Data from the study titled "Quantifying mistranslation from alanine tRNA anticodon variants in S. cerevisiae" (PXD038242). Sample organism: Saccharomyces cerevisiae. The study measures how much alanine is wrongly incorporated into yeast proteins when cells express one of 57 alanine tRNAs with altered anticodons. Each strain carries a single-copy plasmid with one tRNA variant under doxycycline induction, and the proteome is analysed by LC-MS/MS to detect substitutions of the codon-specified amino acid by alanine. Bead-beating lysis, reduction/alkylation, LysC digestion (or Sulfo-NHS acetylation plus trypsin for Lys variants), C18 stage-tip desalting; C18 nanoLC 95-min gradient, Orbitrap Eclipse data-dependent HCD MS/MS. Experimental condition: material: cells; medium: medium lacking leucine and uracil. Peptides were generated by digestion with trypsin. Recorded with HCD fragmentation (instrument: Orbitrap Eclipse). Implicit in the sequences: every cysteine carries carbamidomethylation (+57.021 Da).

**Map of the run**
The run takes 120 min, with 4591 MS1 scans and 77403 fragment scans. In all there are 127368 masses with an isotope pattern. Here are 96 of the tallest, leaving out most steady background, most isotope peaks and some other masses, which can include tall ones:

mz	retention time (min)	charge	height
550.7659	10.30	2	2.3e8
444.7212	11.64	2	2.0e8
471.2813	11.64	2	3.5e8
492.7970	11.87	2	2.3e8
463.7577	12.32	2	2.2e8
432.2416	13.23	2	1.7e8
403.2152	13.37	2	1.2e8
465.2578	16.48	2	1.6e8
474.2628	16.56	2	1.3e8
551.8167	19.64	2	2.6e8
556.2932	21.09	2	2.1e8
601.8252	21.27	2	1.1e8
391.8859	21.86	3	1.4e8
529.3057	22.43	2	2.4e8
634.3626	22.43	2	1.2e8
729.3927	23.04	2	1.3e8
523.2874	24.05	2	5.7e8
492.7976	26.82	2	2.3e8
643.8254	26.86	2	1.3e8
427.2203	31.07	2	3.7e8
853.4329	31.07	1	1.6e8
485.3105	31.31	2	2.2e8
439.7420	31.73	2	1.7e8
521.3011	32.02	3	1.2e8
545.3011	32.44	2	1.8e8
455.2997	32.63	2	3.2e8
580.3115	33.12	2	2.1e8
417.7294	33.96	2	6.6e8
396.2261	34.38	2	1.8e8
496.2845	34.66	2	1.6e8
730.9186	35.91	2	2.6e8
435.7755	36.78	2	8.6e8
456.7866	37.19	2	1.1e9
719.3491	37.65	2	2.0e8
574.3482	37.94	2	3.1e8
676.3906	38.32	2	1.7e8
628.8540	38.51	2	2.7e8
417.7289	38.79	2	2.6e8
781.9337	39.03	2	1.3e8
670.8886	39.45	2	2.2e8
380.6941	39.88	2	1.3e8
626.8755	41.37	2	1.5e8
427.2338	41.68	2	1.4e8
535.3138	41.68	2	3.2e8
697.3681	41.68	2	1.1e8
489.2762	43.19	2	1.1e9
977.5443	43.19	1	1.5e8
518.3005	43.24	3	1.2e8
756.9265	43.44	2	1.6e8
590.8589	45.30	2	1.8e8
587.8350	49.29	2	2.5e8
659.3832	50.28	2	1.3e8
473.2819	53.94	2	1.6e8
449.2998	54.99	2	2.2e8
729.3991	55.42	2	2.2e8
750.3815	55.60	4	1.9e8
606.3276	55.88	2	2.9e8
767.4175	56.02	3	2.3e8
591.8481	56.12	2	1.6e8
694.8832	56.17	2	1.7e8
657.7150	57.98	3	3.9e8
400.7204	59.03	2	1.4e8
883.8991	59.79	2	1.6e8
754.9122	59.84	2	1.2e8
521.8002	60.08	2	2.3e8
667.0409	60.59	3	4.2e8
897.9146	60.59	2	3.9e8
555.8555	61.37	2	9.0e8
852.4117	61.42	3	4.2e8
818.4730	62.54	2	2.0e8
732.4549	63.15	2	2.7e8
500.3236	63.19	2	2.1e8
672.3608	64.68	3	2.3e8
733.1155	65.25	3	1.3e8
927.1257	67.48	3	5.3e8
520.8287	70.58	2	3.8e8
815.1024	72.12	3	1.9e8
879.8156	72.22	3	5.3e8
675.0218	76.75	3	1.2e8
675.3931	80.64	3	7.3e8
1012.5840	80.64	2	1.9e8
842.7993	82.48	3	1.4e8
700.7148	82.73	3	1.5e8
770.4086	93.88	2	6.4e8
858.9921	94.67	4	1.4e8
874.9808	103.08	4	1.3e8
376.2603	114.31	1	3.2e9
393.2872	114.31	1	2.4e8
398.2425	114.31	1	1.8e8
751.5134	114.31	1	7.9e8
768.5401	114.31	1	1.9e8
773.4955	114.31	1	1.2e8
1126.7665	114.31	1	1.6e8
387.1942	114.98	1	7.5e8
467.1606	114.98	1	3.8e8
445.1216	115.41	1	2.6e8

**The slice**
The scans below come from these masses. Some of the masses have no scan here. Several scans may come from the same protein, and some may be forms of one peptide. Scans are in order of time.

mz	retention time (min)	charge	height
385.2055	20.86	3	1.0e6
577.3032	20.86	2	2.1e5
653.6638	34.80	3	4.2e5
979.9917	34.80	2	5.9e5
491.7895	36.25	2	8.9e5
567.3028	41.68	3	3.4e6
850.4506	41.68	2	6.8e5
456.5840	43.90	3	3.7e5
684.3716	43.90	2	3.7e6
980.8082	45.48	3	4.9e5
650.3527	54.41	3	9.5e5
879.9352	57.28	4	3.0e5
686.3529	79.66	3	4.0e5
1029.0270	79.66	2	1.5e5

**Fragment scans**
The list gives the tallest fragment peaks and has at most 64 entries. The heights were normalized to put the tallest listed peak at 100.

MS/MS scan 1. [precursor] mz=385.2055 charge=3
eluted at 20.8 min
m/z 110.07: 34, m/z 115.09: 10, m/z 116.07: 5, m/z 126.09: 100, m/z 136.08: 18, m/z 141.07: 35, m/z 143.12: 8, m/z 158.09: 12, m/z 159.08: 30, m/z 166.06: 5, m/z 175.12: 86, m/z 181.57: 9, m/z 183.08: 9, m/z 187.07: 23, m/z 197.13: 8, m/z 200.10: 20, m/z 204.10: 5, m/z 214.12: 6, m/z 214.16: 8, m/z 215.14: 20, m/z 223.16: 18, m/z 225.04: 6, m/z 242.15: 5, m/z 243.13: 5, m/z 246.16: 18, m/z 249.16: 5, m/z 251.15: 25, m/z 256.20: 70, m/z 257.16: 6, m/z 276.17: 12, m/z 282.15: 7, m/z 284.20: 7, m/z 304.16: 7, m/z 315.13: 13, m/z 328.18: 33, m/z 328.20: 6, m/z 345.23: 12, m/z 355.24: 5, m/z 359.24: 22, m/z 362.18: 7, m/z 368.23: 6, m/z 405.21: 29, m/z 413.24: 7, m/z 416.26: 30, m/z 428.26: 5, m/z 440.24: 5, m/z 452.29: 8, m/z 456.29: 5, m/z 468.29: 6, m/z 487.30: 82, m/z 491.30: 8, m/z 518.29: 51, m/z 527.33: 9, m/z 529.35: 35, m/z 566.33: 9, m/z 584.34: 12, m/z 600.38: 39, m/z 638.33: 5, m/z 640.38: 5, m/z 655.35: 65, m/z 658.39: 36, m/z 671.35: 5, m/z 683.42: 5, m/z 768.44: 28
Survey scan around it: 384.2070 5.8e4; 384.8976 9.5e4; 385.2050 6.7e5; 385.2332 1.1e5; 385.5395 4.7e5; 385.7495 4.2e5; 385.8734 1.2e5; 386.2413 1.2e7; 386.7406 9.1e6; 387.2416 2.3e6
Best candidate: ADAQIHITER
Reliability: 0.99
Assignments: imm(H) at 110.07 | y1-NH3+ at 158.09 | a2+ at 159.08 | y1+ at 175.12 | b2+ at 187.07 | y2+ at 304.16 | DAQ internal at 315.13 | y5++ at 328.18 | y3+ at 405.21 | y7-NH3++ at 440.24 | y4+ at 518.29 | y5-NH3+ at 638.33 | y5+ at 655.35 | y6+ at 768.44

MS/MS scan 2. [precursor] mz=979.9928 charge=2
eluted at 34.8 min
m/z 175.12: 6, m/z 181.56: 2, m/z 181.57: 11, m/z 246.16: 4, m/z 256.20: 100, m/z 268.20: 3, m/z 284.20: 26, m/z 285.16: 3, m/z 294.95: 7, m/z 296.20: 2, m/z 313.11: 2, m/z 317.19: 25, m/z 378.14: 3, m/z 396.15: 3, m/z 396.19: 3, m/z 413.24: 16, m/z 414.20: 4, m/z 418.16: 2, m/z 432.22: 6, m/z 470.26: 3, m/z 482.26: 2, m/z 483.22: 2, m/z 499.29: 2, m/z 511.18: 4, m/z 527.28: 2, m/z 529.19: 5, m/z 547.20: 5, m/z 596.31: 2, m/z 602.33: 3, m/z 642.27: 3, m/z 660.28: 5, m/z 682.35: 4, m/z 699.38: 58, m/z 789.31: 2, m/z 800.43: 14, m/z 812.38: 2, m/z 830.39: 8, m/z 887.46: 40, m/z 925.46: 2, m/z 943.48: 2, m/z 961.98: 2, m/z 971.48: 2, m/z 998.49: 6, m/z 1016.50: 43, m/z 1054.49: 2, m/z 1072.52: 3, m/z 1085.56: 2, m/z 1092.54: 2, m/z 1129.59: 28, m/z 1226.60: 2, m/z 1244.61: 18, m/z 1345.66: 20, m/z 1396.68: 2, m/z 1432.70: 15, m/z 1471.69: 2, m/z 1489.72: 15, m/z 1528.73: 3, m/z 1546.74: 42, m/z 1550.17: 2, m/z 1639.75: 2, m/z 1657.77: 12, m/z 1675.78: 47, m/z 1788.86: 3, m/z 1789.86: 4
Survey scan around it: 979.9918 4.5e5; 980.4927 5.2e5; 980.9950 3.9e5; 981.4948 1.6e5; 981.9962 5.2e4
Best candidate: K[+42.0106]IEGGSTDIESTPK[+42.0106]DAAR
Reliability: 0.90
Assignments: y1+ at 175.12 | y2+ at 246.16 | a2+ at 256.20 | b2+ at 284.20 | y3+ at 317.19 | b3+ at 413.24 | y4+ at 432.22 | b4+ at 470.26 | a5+ at 499.29 | b5+ at 527.28 | b6-H2O+ at 596.31 | y5+ at 602.33 | y6-NH3+ at 682.35 | y6+ at 699.38 | y7+ at 800.43 | b8-H2O+ at 812.38 | b8+ at 830.39 | y8+ at 887.46 | b9-H2O+ at 925.46 | b9+ at 943.48 | precursor-NH3++ at 971.48 | y9-H2O+ at 998.49 | y9+ at 1016.50 | b10+ at 1072.52 | y10+ at 1129.59 | y11-H2O+ at 1226.60 | y11+ at 1244.61 | y12+ at 1345.66 | y13+ at 1432.70 | y14-H2O+ at 1471.69 | y14+ at 1489.72 | y15-H2O+ at 1528.73 | y15+ at 1546.74 | y16-H2O+ at 1657.77 | y16+ at 1675.78 | y17+ at 1788.86 | y17+ iso1 at 1789.86

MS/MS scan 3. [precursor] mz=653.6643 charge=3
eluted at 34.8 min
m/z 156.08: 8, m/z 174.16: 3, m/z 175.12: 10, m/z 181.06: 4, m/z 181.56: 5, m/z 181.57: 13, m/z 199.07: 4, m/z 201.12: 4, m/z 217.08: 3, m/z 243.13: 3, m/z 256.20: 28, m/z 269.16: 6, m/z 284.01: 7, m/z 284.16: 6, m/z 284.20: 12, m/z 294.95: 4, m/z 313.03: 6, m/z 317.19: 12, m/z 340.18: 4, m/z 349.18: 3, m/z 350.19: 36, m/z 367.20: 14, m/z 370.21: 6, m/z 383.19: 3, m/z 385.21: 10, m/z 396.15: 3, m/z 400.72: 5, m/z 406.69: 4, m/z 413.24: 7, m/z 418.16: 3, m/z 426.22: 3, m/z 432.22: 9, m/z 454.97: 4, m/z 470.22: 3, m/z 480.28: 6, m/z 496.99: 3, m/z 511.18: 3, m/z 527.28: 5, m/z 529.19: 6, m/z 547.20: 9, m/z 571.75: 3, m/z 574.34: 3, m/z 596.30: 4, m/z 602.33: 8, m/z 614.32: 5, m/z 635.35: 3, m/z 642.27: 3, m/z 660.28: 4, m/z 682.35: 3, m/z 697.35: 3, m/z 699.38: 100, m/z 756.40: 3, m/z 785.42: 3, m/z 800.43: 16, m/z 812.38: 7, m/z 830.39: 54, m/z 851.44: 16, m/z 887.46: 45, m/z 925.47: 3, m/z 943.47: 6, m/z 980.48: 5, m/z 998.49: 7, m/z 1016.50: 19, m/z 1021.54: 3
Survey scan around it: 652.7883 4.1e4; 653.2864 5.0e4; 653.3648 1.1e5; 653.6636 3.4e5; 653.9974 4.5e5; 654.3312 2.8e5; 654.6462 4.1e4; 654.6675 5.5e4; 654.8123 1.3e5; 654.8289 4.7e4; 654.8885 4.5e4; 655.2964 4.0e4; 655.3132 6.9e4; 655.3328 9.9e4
Same neutral mass as scan 2, in a different charge state and at about the same time. Recurring here: that scan's y1+, y3+, y4+, y5+, y6+, y7+, y8+ and y9+.
Best candidate: K[+42.0106]IEGGSTDIESTPK[+42.0106]DAAR
Reliability: 0.85
Assignments: y1+ at 175.12 | TD-H2O internal at 199.07 | TD internal at 217.08 | IE internal at 243.13 | a2+ at 256.20 | b2+ at 284.20 | y3+ at 317.19 | b7-H2O++ at 349.18 | y6++ at 350.19 | PK[+42.0106]D internal at 383.19 | y7++ at 400.72 | b8-H2O++ at 406.69 | b3+ at 413.24 | y4+ at 432.22 | b5+ at 527.28 | b6-H2O+ at 596.30 | y5+ at 602.33 | b6+ at 614.32 | y6-NH3+ at 682.35 | b7-H2O+ at 697.35 | y6+ at 699.38 | y7+ at 800.43 | b8-H2O+ at 812.38 | b8+ at 830.39 | y8+ at 887.46 | b9-H2O+ at 925.47 | b9+ at 943.47 | y9-H2O+ at 998.49 | y9+ at 1016.50

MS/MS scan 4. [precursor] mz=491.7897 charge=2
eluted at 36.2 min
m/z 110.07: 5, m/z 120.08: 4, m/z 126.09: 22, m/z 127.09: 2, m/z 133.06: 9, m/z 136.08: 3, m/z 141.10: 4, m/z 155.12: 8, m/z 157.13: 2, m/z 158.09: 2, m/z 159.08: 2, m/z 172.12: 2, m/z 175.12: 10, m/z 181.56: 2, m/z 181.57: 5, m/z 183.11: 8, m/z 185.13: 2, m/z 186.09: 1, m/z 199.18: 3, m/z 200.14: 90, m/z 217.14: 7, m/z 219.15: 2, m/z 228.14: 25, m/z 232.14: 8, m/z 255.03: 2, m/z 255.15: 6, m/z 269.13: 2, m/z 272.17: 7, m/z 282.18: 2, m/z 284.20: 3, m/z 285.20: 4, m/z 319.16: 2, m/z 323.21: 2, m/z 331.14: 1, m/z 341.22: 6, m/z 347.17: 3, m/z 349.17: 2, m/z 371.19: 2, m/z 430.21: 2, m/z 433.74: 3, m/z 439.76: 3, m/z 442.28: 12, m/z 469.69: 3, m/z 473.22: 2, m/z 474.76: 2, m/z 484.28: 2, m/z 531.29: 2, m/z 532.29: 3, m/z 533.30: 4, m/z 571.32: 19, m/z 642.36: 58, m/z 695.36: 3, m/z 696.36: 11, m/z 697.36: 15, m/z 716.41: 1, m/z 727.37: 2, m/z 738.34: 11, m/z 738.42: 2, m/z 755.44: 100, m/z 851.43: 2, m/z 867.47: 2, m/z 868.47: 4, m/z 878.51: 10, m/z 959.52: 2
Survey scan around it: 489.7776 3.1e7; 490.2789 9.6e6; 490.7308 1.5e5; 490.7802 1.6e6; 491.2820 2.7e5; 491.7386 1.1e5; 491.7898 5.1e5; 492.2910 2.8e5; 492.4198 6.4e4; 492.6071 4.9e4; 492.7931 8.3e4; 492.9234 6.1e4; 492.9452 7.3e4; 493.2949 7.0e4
Best candidate: NILAEK[+42.0106]PR
Reliability: 0.99
Assignments: imm(K(ac)-NH3) at 126.09 | LA-CO internal at 157.13 | y1-NH3+ at 158.09 | y1+ at 175.12 | LA internal at 185.13 | a2+ at 200.14 | b2+ at 228.14 | y2-NH3+ at 255.15 | y2+ at 272.17 | b3-H2O+ at 323.21 | b3+ at 341.22 | AEK[+42.0106] internal at 371.19 | y3+ at 442.28 | LAEK[+42.0106] internal at 484.28 | y4+ at 571.32 | y5+ at 642.36 | y6-NH3+ at 738.42 | y6+ at 755.44

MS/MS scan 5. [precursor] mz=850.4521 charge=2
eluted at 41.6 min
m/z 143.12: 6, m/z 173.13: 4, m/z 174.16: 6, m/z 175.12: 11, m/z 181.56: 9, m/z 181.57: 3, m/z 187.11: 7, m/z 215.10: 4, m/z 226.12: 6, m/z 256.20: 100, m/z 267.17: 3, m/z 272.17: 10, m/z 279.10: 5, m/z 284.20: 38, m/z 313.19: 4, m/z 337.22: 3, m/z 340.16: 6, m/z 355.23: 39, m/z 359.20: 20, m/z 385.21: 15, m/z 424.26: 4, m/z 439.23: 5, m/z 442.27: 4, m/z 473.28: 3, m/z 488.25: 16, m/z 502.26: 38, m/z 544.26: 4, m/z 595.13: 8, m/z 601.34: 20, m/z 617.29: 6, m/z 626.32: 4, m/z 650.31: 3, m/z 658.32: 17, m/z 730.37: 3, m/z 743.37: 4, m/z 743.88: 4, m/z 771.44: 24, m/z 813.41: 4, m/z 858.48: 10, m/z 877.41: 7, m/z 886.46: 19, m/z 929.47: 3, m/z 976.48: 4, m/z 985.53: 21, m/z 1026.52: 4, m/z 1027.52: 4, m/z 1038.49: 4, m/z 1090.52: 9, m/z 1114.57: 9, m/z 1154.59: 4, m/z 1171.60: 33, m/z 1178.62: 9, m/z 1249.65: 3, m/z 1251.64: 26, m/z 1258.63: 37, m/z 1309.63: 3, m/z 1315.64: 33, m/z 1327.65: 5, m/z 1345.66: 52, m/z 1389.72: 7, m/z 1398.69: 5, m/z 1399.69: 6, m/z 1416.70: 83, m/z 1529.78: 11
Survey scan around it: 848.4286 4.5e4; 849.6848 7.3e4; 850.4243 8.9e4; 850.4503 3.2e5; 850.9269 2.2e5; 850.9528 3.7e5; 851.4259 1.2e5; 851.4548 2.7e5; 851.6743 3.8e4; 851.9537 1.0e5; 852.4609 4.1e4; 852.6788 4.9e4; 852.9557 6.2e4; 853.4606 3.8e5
Best candidate: K[+42.0106]LASSGEVDK[+42.0106]IESPR
Reliability: 0.90
Assignments: a1+ at 143.12 | y1+ at 175.12 | VD-CO internal at 187.11 | VD internal at 215.10 | a2+ at 256.20 | b2-NH3+ at 267.17 | y2+ at 272.17 | b2+ at 284.20 | b3-H2O+ at 337.22 | b3+ at 355.23 | y3+ at 359.20 | VDK[+42.0106] internal at 385.21 | b4-H2O+ at 424.26 | b4+ at 442.27 | y4+ at 488.25 | y5+ at 601.34 | y6+ at 771.44 | y7+ at 886.46 | b9+ at 929.47 | y8+ at 985.53 | y9+ at 1114.57 | y10+ at 1171.60 | y11+ at 1258.63 | y12-H2O+ at 1327.65 | y12+ at 1345.66 | y13-H2O+ at 1398.69 | y13-H2O+ iso1 at 1399.69 | y13+ at 1416.70 | y14+ at 1529.78

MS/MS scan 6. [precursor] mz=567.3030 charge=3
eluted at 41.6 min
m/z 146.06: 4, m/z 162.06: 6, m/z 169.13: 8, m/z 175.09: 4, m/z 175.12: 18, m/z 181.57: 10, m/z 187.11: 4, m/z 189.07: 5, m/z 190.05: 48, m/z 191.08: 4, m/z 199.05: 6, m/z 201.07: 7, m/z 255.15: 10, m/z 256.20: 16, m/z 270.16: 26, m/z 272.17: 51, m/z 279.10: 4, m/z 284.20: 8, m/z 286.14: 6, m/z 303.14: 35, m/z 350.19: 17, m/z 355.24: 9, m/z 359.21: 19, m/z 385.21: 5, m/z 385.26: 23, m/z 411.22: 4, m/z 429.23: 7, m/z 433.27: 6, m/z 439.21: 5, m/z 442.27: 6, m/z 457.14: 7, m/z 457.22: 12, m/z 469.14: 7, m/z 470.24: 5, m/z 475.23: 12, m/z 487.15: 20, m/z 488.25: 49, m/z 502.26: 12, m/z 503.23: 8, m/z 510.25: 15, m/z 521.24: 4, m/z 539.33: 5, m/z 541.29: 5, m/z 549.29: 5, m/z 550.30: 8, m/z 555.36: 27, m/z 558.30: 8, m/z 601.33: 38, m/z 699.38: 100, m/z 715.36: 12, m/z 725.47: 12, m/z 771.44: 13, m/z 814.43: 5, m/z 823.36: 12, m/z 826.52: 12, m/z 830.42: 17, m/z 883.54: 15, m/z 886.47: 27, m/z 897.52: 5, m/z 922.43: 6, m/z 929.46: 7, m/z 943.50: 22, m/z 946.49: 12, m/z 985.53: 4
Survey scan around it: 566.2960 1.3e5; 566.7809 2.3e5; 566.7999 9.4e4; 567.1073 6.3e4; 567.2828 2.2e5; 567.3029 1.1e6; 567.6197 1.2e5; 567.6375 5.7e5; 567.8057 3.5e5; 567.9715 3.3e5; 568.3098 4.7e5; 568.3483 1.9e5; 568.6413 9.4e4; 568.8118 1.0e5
The same neutral mass as scan 5, at another charge and at about the same time. Recurring here: scan 5's y1+, y2+, y3+, y4+, y5+, y6+, y7+ and y8+.
Best candidate: K[+42.0106]LASSGEVDK[+42.0106]IESPR
Reliability: 0.85
Assignments: y1+ at 175.12 | y2-NH3+ at 255.15 | a2+ at 256.20 | y2+ at 272.17 | b2+ at 284.20 | GEV internal at 286.14 | b3+ at 355.24 | y3+ at 359.21 | VDK[+42.0106] internal at 385.21 | b4+ at 442.27 | y4-H2O+ at 470.24 | y4+ at 488.25 | y5+ at 601.33 | b7+ at 715.36 | y6+ at 771.44 | b8+ at 814.43 | y7+ at 886.47 | b9+ at 929.46 | y8+ at 985.53

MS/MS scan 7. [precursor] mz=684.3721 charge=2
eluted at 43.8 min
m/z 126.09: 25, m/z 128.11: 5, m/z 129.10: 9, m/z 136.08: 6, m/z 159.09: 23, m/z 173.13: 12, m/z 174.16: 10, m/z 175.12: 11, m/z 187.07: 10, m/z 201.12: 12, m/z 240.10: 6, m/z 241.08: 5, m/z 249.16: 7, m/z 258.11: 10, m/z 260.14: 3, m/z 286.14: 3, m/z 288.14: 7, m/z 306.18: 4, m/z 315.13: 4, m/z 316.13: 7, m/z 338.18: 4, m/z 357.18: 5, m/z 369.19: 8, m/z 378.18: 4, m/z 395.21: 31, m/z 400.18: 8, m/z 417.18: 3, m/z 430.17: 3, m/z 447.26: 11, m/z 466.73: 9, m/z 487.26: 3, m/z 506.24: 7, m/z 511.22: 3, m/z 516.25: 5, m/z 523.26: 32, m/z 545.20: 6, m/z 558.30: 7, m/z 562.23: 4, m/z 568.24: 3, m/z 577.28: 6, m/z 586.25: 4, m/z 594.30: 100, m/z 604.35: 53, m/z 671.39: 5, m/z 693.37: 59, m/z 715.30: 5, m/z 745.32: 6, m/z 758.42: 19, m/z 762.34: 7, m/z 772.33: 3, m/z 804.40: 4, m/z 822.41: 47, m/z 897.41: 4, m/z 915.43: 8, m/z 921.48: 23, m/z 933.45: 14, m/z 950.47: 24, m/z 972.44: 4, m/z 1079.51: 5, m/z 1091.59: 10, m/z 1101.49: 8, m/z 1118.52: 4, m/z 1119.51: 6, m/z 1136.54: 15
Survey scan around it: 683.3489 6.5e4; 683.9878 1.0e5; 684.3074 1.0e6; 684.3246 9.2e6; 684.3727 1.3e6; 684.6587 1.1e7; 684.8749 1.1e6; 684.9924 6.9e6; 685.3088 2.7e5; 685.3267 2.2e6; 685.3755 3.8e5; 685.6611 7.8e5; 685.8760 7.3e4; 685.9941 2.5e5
Best candidate: YLK[+42.0106]YSIASQPR
Reliability: 0.90
Assignments: imm(K(ac)-NH3) at 126.09 | imm(Y) at 136.08 | y1+ at 175.12 | a2+ at 249.16 | b3+ at 447.26 | y4+ at 487.26 | y5+ at 558.30 | y6+ at 671.39 | y7+ at 758.42 | y8+ at 921.48 | y9+ at 1091.59

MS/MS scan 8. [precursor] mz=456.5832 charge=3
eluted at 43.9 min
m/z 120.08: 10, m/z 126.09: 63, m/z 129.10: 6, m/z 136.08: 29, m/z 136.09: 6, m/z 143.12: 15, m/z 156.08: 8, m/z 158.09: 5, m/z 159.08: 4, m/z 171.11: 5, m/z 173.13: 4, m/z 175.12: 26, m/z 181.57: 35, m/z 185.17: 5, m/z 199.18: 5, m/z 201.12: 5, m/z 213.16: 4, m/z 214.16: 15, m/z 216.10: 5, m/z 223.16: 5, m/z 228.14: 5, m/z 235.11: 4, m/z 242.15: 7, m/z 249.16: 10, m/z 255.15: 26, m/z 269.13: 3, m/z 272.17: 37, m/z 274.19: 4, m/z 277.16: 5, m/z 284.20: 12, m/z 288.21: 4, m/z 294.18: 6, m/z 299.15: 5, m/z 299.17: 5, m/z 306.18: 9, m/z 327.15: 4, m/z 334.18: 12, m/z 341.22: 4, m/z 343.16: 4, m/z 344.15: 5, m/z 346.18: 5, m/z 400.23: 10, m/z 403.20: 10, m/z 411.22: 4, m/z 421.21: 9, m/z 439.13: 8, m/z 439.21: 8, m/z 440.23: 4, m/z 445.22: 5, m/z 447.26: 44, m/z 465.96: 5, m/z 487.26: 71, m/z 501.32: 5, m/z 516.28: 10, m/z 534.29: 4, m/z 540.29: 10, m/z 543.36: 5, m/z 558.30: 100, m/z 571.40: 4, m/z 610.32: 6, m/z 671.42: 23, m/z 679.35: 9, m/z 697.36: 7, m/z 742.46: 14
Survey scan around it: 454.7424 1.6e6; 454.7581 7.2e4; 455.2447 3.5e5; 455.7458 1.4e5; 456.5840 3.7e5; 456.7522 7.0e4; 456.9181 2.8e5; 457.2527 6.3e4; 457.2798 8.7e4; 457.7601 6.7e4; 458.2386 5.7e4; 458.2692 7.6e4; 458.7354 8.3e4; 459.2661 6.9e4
Same neutral mass as scan 7, at another charge and at about the same time. Shared peaks include scan 7's b3+, y1+, y4+ and y5+.
Best candidate: YLK[+42.0106]YSIASQPR
Reliability: 0.98
Assignments: imm(K(ac)-NH3) at 126.09 | imm(Y) at 136.08 | imm(K(ac)) at 143.12 | y1-NH3+ at 158.09 | AS internal at 159.08 | SI-CO internal at 173.13 | y1+ at 175.12 | SI internal at 201.12 | SQ internal at 216.10 | a2+ at 249.16 | y2-NH3+ at 255.15 | y2+ at 272.17 | b2+ at 277.16 | LK[+42.0106] internal at 284.20 | K[+42.0106]Y-CO internal at 306.18 | K[+42.0106]Y internal at 334.18 | y3+ at 400.23 | K[+42.0106]YS-H2O internal at 403.20 | K[+42.0106]YS internal at 421.21 | b3+ at 447.26 | y4+ at 487.26 | LK[+42.0106]YS internal at 534.29 | y5-H2O+ at 540.29 | y5+ at 558.30 | b4+ at 610.32 | b5-H2O+ at 679.35 | b5+ at 697.36

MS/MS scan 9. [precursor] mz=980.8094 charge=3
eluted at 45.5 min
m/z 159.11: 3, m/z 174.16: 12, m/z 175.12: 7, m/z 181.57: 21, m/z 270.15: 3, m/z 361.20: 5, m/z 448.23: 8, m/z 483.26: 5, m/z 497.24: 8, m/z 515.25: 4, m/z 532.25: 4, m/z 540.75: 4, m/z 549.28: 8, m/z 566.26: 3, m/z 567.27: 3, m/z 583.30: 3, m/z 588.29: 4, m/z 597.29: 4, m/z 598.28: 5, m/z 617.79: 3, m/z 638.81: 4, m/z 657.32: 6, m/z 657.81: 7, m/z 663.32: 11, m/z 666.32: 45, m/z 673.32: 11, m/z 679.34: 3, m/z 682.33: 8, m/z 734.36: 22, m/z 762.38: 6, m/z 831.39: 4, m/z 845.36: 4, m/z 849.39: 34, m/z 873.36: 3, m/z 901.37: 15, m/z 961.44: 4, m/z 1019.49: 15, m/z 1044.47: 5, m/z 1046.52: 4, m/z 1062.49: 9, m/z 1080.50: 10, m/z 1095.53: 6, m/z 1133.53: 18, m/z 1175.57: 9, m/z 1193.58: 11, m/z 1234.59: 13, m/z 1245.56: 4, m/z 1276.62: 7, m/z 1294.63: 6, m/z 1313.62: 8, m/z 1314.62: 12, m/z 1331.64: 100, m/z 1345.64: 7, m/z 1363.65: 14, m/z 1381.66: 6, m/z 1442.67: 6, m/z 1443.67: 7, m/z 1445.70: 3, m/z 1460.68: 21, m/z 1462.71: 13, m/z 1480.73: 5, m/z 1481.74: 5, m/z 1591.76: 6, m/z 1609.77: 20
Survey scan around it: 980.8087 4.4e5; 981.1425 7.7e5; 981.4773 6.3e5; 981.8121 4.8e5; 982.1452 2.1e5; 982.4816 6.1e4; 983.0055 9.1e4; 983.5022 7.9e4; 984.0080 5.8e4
Best candidate: ETNK[+42.0106]PHTETITSVEPTNK[+42.0106]DANTSWR
Reliability: 0.90
Assignments: y1+ at 175.12 | y2+ at 361.20 | y3+ at 448.23 | TNK[+42.0106]P internal at 483.26 | b4-H2O+ at 497.24 | b4+ at 515.25 | y4-NH3+ at 532.25 | b9++ at 540.75 | y4+ at 549.28 | PHTET internal at 566.26 | y9++ at 567.27 | b10-H2O++ at 588.29 | b10++ at 597.29 | PTNK[+42.0106]D internal at 598.28 | y10++ at 617.79 | b11-H2O++ at 638.81 | y11-H2O++ at 657.32 | y11-NH3++ at 657.81 | y5+ at 663.32 | y11++ at 666.32 | PHTETI internal at 679.34 | b12-H2O++ at 682.33 | y6+ at 734.36 | y7+ at 849.39 | b8-H2O+ at 961.44 | y8+ at 1019.49 | b18++ at 1046.52 | b9-H2O+ at 1062.49 | b9+ at 1080.50 | y9+ at 1133.53 | b10-H2O+ at 1175.57 | b10+ at 1193.58 | y10+ at 1234.59 | b11-H2O+ at 1276.62 | b11+ at 1294.63 | y11-H2O+ at 1313.62 | y11-NH3+ at 1314.62 | y11+ at 1331.64 | b12-H2O+ at 1363.65 | b12+ at 1381.66 | y12-H2O+ at 1442.67 | y12-H2O+ iso1 at 1443.67 | y12+ at 1460.68 | b13-H2O+ at 1462.71 | b13+ at 1480.73 | b13+ iso1 at 1481.74 | b14-H2O+ at 1591.76 | b14+ at 1609.77

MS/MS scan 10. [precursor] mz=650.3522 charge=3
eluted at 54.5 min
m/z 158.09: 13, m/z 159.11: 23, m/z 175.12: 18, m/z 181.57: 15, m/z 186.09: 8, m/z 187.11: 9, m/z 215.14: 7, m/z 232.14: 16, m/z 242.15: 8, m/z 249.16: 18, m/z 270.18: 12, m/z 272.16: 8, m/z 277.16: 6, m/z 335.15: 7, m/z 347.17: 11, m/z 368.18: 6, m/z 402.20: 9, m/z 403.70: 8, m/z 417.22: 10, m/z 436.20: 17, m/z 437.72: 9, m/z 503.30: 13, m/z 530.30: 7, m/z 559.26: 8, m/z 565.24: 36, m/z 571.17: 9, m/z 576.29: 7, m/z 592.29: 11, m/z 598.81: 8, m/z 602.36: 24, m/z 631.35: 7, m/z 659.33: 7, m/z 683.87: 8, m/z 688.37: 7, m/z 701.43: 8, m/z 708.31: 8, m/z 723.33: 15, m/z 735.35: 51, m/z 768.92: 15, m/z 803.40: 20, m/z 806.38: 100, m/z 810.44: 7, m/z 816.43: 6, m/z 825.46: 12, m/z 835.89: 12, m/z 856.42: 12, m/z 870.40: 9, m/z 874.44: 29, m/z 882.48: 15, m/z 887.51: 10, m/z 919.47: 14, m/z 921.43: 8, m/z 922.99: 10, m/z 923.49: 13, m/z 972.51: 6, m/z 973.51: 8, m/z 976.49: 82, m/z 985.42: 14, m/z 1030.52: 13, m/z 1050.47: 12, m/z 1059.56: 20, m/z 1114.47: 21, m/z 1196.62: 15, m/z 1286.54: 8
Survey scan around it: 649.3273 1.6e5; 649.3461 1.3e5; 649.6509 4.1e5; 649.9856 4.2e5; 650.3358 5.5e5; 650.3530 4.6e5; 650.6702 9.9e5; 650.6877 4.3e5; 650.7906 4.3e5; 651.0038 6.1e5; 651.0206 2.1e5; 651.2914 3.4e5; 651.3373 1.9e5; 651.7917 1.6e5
Best candidate: NANLK[+42.0106]K[+42.0106]HGDWVVQSLR
Reliability: 0.90
Assignments: a2+ at 158.09 | y1+ at 175.12 | b2+ at 186.09 | y4+ at 503.30 | y10++ at 598.81 | y5+ at 602.36 | y11++ at 683.87 | y6+ at 701.43 | y12++ at 768.92 | y13++ at 825.46 | y14++ at 882.48 | y7+ at 887.51 | y9+ at 1059.56 | y10+ at 1196.62

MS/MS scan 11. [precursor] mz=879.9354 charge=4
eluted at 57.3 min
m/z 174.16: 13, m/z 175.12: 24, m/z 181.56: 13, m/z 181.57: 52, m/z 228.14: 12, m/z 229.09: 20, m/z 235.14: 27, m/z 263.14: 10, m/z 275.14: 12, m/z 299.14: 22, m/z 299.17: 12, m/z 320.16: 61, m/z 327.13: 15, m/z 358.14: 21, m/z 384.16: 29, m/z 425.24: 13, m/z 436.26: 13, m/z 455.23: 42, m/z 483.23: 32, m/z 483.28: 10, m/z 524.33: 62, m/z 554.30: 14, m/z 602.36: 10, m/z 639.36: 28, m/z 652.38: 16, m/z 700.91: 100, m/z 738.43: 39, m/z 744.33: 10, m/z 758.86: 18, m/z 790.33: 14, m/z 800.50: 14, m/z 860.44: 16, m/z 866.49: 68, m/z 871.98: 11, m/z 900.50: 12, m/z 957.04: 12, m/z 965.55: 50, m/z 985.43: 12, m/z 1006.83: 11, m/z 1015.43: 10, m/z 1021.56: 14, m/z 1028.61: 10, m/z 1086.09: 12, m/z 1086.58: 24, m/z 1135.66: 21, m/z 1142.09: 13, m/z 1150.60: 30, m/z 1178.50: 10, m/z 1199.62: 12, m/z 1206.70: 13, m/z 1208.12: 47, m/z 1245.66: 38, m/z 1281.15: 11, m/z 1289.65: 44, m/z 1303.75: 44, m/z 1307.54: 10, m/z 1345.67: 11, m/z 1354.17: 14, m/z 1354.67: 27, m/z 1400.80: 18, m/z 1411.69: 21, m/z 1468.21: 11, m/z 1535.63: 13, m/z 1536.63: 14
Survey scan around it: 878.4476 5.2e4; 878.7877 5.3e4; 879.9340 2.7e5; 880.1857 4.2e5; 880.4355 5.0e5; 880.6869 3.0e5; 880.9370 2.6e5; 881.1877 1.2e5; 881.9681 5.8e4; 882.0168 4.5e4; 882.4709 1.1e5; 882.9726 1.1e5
Best candidate: VGYYVNNEYDEEELRENPPAK[+42.0106]VQVDHIVR
Reliability: 0.99
Assignments: y1+ at 175.12 | VQ internal at 228.14 | NN internal at 229.09 | YV-CO internal at 235.14 | YV internal at 263.14 | YY-CO internal at 299.14 | b3+ at 320.16 | YY internal at 327.13 | NNE internal at 358.14 | GYY internal at 384.16 | y7-NH3++ at 425.24 | PPAK[+42.0106] internal at 436.26 | a4+ at 455.23 | b4+ at 483.23 | y8++ at 483.28 | y4+ at 524.33 | y5+ at 639.36 | y11++ at 652.38 | y12++ at 700.91 | y6+ at 738.43 | y7+ at 866.49 | y15++ at 900.50 | y16++ at 957.04 | y8+ at 965.55 | y17++ at 1021.56 | y18++ at 1086.09 | y18++ iso1 at 1086.58 | y9+ at 1135.66 | y19-NH3++ at 1142.09 | y19++ at 1150.60 | y10+ at 1206.70 | y20++ at 1208.12 | y21-NH3++ at 1281.15 | y21++ at 1289.65 | y11+ at 1303.75 | y22-NH3++ at 1345.67 | y22++ at 1354.17 | y22++ iso1 at 1354.67 | y12+ at 1400.80 | y24++ at 1468.21

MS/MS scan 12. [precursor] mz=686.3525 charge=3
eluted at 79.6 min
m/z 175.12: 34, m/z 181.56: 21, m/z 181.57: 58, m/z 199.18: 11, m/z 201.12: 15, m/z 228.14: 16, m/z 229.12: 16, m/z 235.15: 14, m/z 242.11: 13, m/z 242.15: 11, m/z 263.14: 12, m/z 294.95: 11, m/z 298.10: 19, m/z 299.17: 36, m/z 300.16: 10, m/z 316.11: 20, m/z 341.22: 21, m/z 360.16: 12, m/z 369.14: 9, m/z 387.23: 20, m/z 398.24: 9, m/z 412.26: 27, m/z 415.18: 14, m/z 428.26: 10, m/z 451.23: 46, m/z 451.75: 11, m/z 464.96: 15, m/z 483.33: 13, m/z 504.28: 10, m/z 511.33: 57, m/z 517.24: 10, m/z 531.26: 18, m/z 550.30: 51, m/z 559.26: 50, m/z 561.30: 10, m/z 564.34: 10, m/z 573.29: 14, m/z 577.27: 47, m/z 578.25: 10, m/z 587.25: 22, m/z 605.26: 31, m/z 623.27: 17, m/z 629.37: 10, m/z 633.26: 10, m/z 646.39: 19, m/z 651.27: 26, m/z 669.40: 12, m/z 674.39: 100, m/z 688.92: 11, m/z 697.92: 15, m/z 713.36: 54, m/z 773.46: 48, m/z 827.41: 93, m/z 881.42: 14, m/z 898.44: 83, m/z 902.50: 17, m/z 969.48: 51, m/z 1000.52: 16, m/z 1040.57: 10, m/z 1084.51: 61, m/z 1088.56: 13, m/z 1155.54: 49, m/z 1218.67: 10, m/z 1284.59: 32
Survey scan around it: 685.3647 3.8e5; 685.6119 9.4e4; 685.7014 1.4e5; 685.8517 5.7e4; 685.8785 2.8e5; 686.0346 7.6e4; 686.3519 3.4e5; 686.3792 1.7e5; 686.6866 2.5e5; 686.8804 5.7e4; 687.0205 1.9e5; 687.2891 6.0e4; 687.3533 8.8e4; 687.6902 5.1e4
Best candidate: K[+42.0106]GALVYVEADAANYVFER
Reliability: 0.90
Next best: [+42.0106]-KGALVYVEADAANYVFER (0.10)
Assignments, taking the likeliest candidate: y1+ at 175.12 | VE-CO internal at 201.12 | b2+ at 228.14 | VE internal at 229.12 | VY-CO internal at 235.15 | GAL internal at 242.15 | VY internal at 263.14 | EAD-H2O internal at 298.10 | b3+ at 299.17 | VEA internal at 300.16 | EAD internal at 316.11 | GALV internal at 341.22 | b7++ at 387.23 | b4+ at 412.26 | VEAD internal at 415.18 | y3+ at 451.23 | b8++ at 451.75 | a5+ at 483.33 | b5+ at 511.33 | y4+ at 550.30 | a6+ at 646.39 | b6+ at 674.39 | y5+ at 713.36 | b7+ at 773.46 | y6+ at 827.41 | y7-NH3+ at 881.42 | y7+ at 898.44 | b8+ at 902.50 | y8+ at 969.48 | y9+ at 1084.51 | b10+ at 1088.56 | y10+ at 1155.54 | y11+ at 1284.59

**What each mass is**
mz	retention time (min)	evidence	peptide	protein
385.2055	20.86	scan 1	ADAQIHITER	SPA2
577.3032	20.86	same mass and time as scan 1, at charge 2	ADAQIHITER	SPA2
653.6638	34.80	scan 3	K[+42.0106]IEGGSTDIESTPK[+42.0106]DAAR	ASF1
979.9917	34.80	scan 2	K[+42.0106]IEGGSTDIESTPK[+42.0106]DAAR	ASF1
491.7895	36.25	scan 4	NILAEK[+42.0106]PR	ASF1
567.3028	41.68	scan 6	K[+42.0106]LASSGEVDK[+42.0106]IESPR	SPA2
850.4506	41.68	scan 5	K[+42.0106]LASSGEVDK[+42.0106]IESPR	SPA2
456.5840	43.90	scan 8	YLK[+42.0106]YSIASQPR	RIM1
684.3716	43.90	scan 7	YLK[+42.0106]YSIASQPR	RIM1
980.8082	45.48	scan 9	ETNK[+42.0106]PHTETITSVEPTNK[+42.0106]DANTSWR	SPA2
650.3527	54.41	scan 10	NANLK[+42.0106]K[+42.0106]HGDWVVQSLR	SPA2
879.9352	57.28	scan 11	VGYYVNNEYDEEELRENPPAK[+42.0106]VQVDHIVR	ASF1
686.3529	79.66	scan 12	K[+42.0106]GALVYVEADAANYVFER (site uncertain)	RIM1
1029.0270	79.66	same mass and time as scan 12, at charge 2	K[+42.0106]GALVYVEADAANYVFER (site uncertain)	RIM1

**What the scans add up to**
- Scans 1, 5, 6, 9 and 10: 4 peptides of Protein SPA2 (SPA2, P23201). These scans cover residues 967-981, 1100-1124, 1195-1204 and 1380-1395 of its 1466 residues.
- Scans 2, 3, 4 and 11: 3 peptides of Histone chaperone ASF1 (ASF1, P32447). These scans cover residues 109-145 and 259-276 of its 279 residues.
- Scans 7, 8 and 12: 2 peptides of Single-stranded DNA-binding protein RIM1, mitochondrial (RIM1, P32445). These scans cover residues 43-53 and 80-97 of its 135 residues.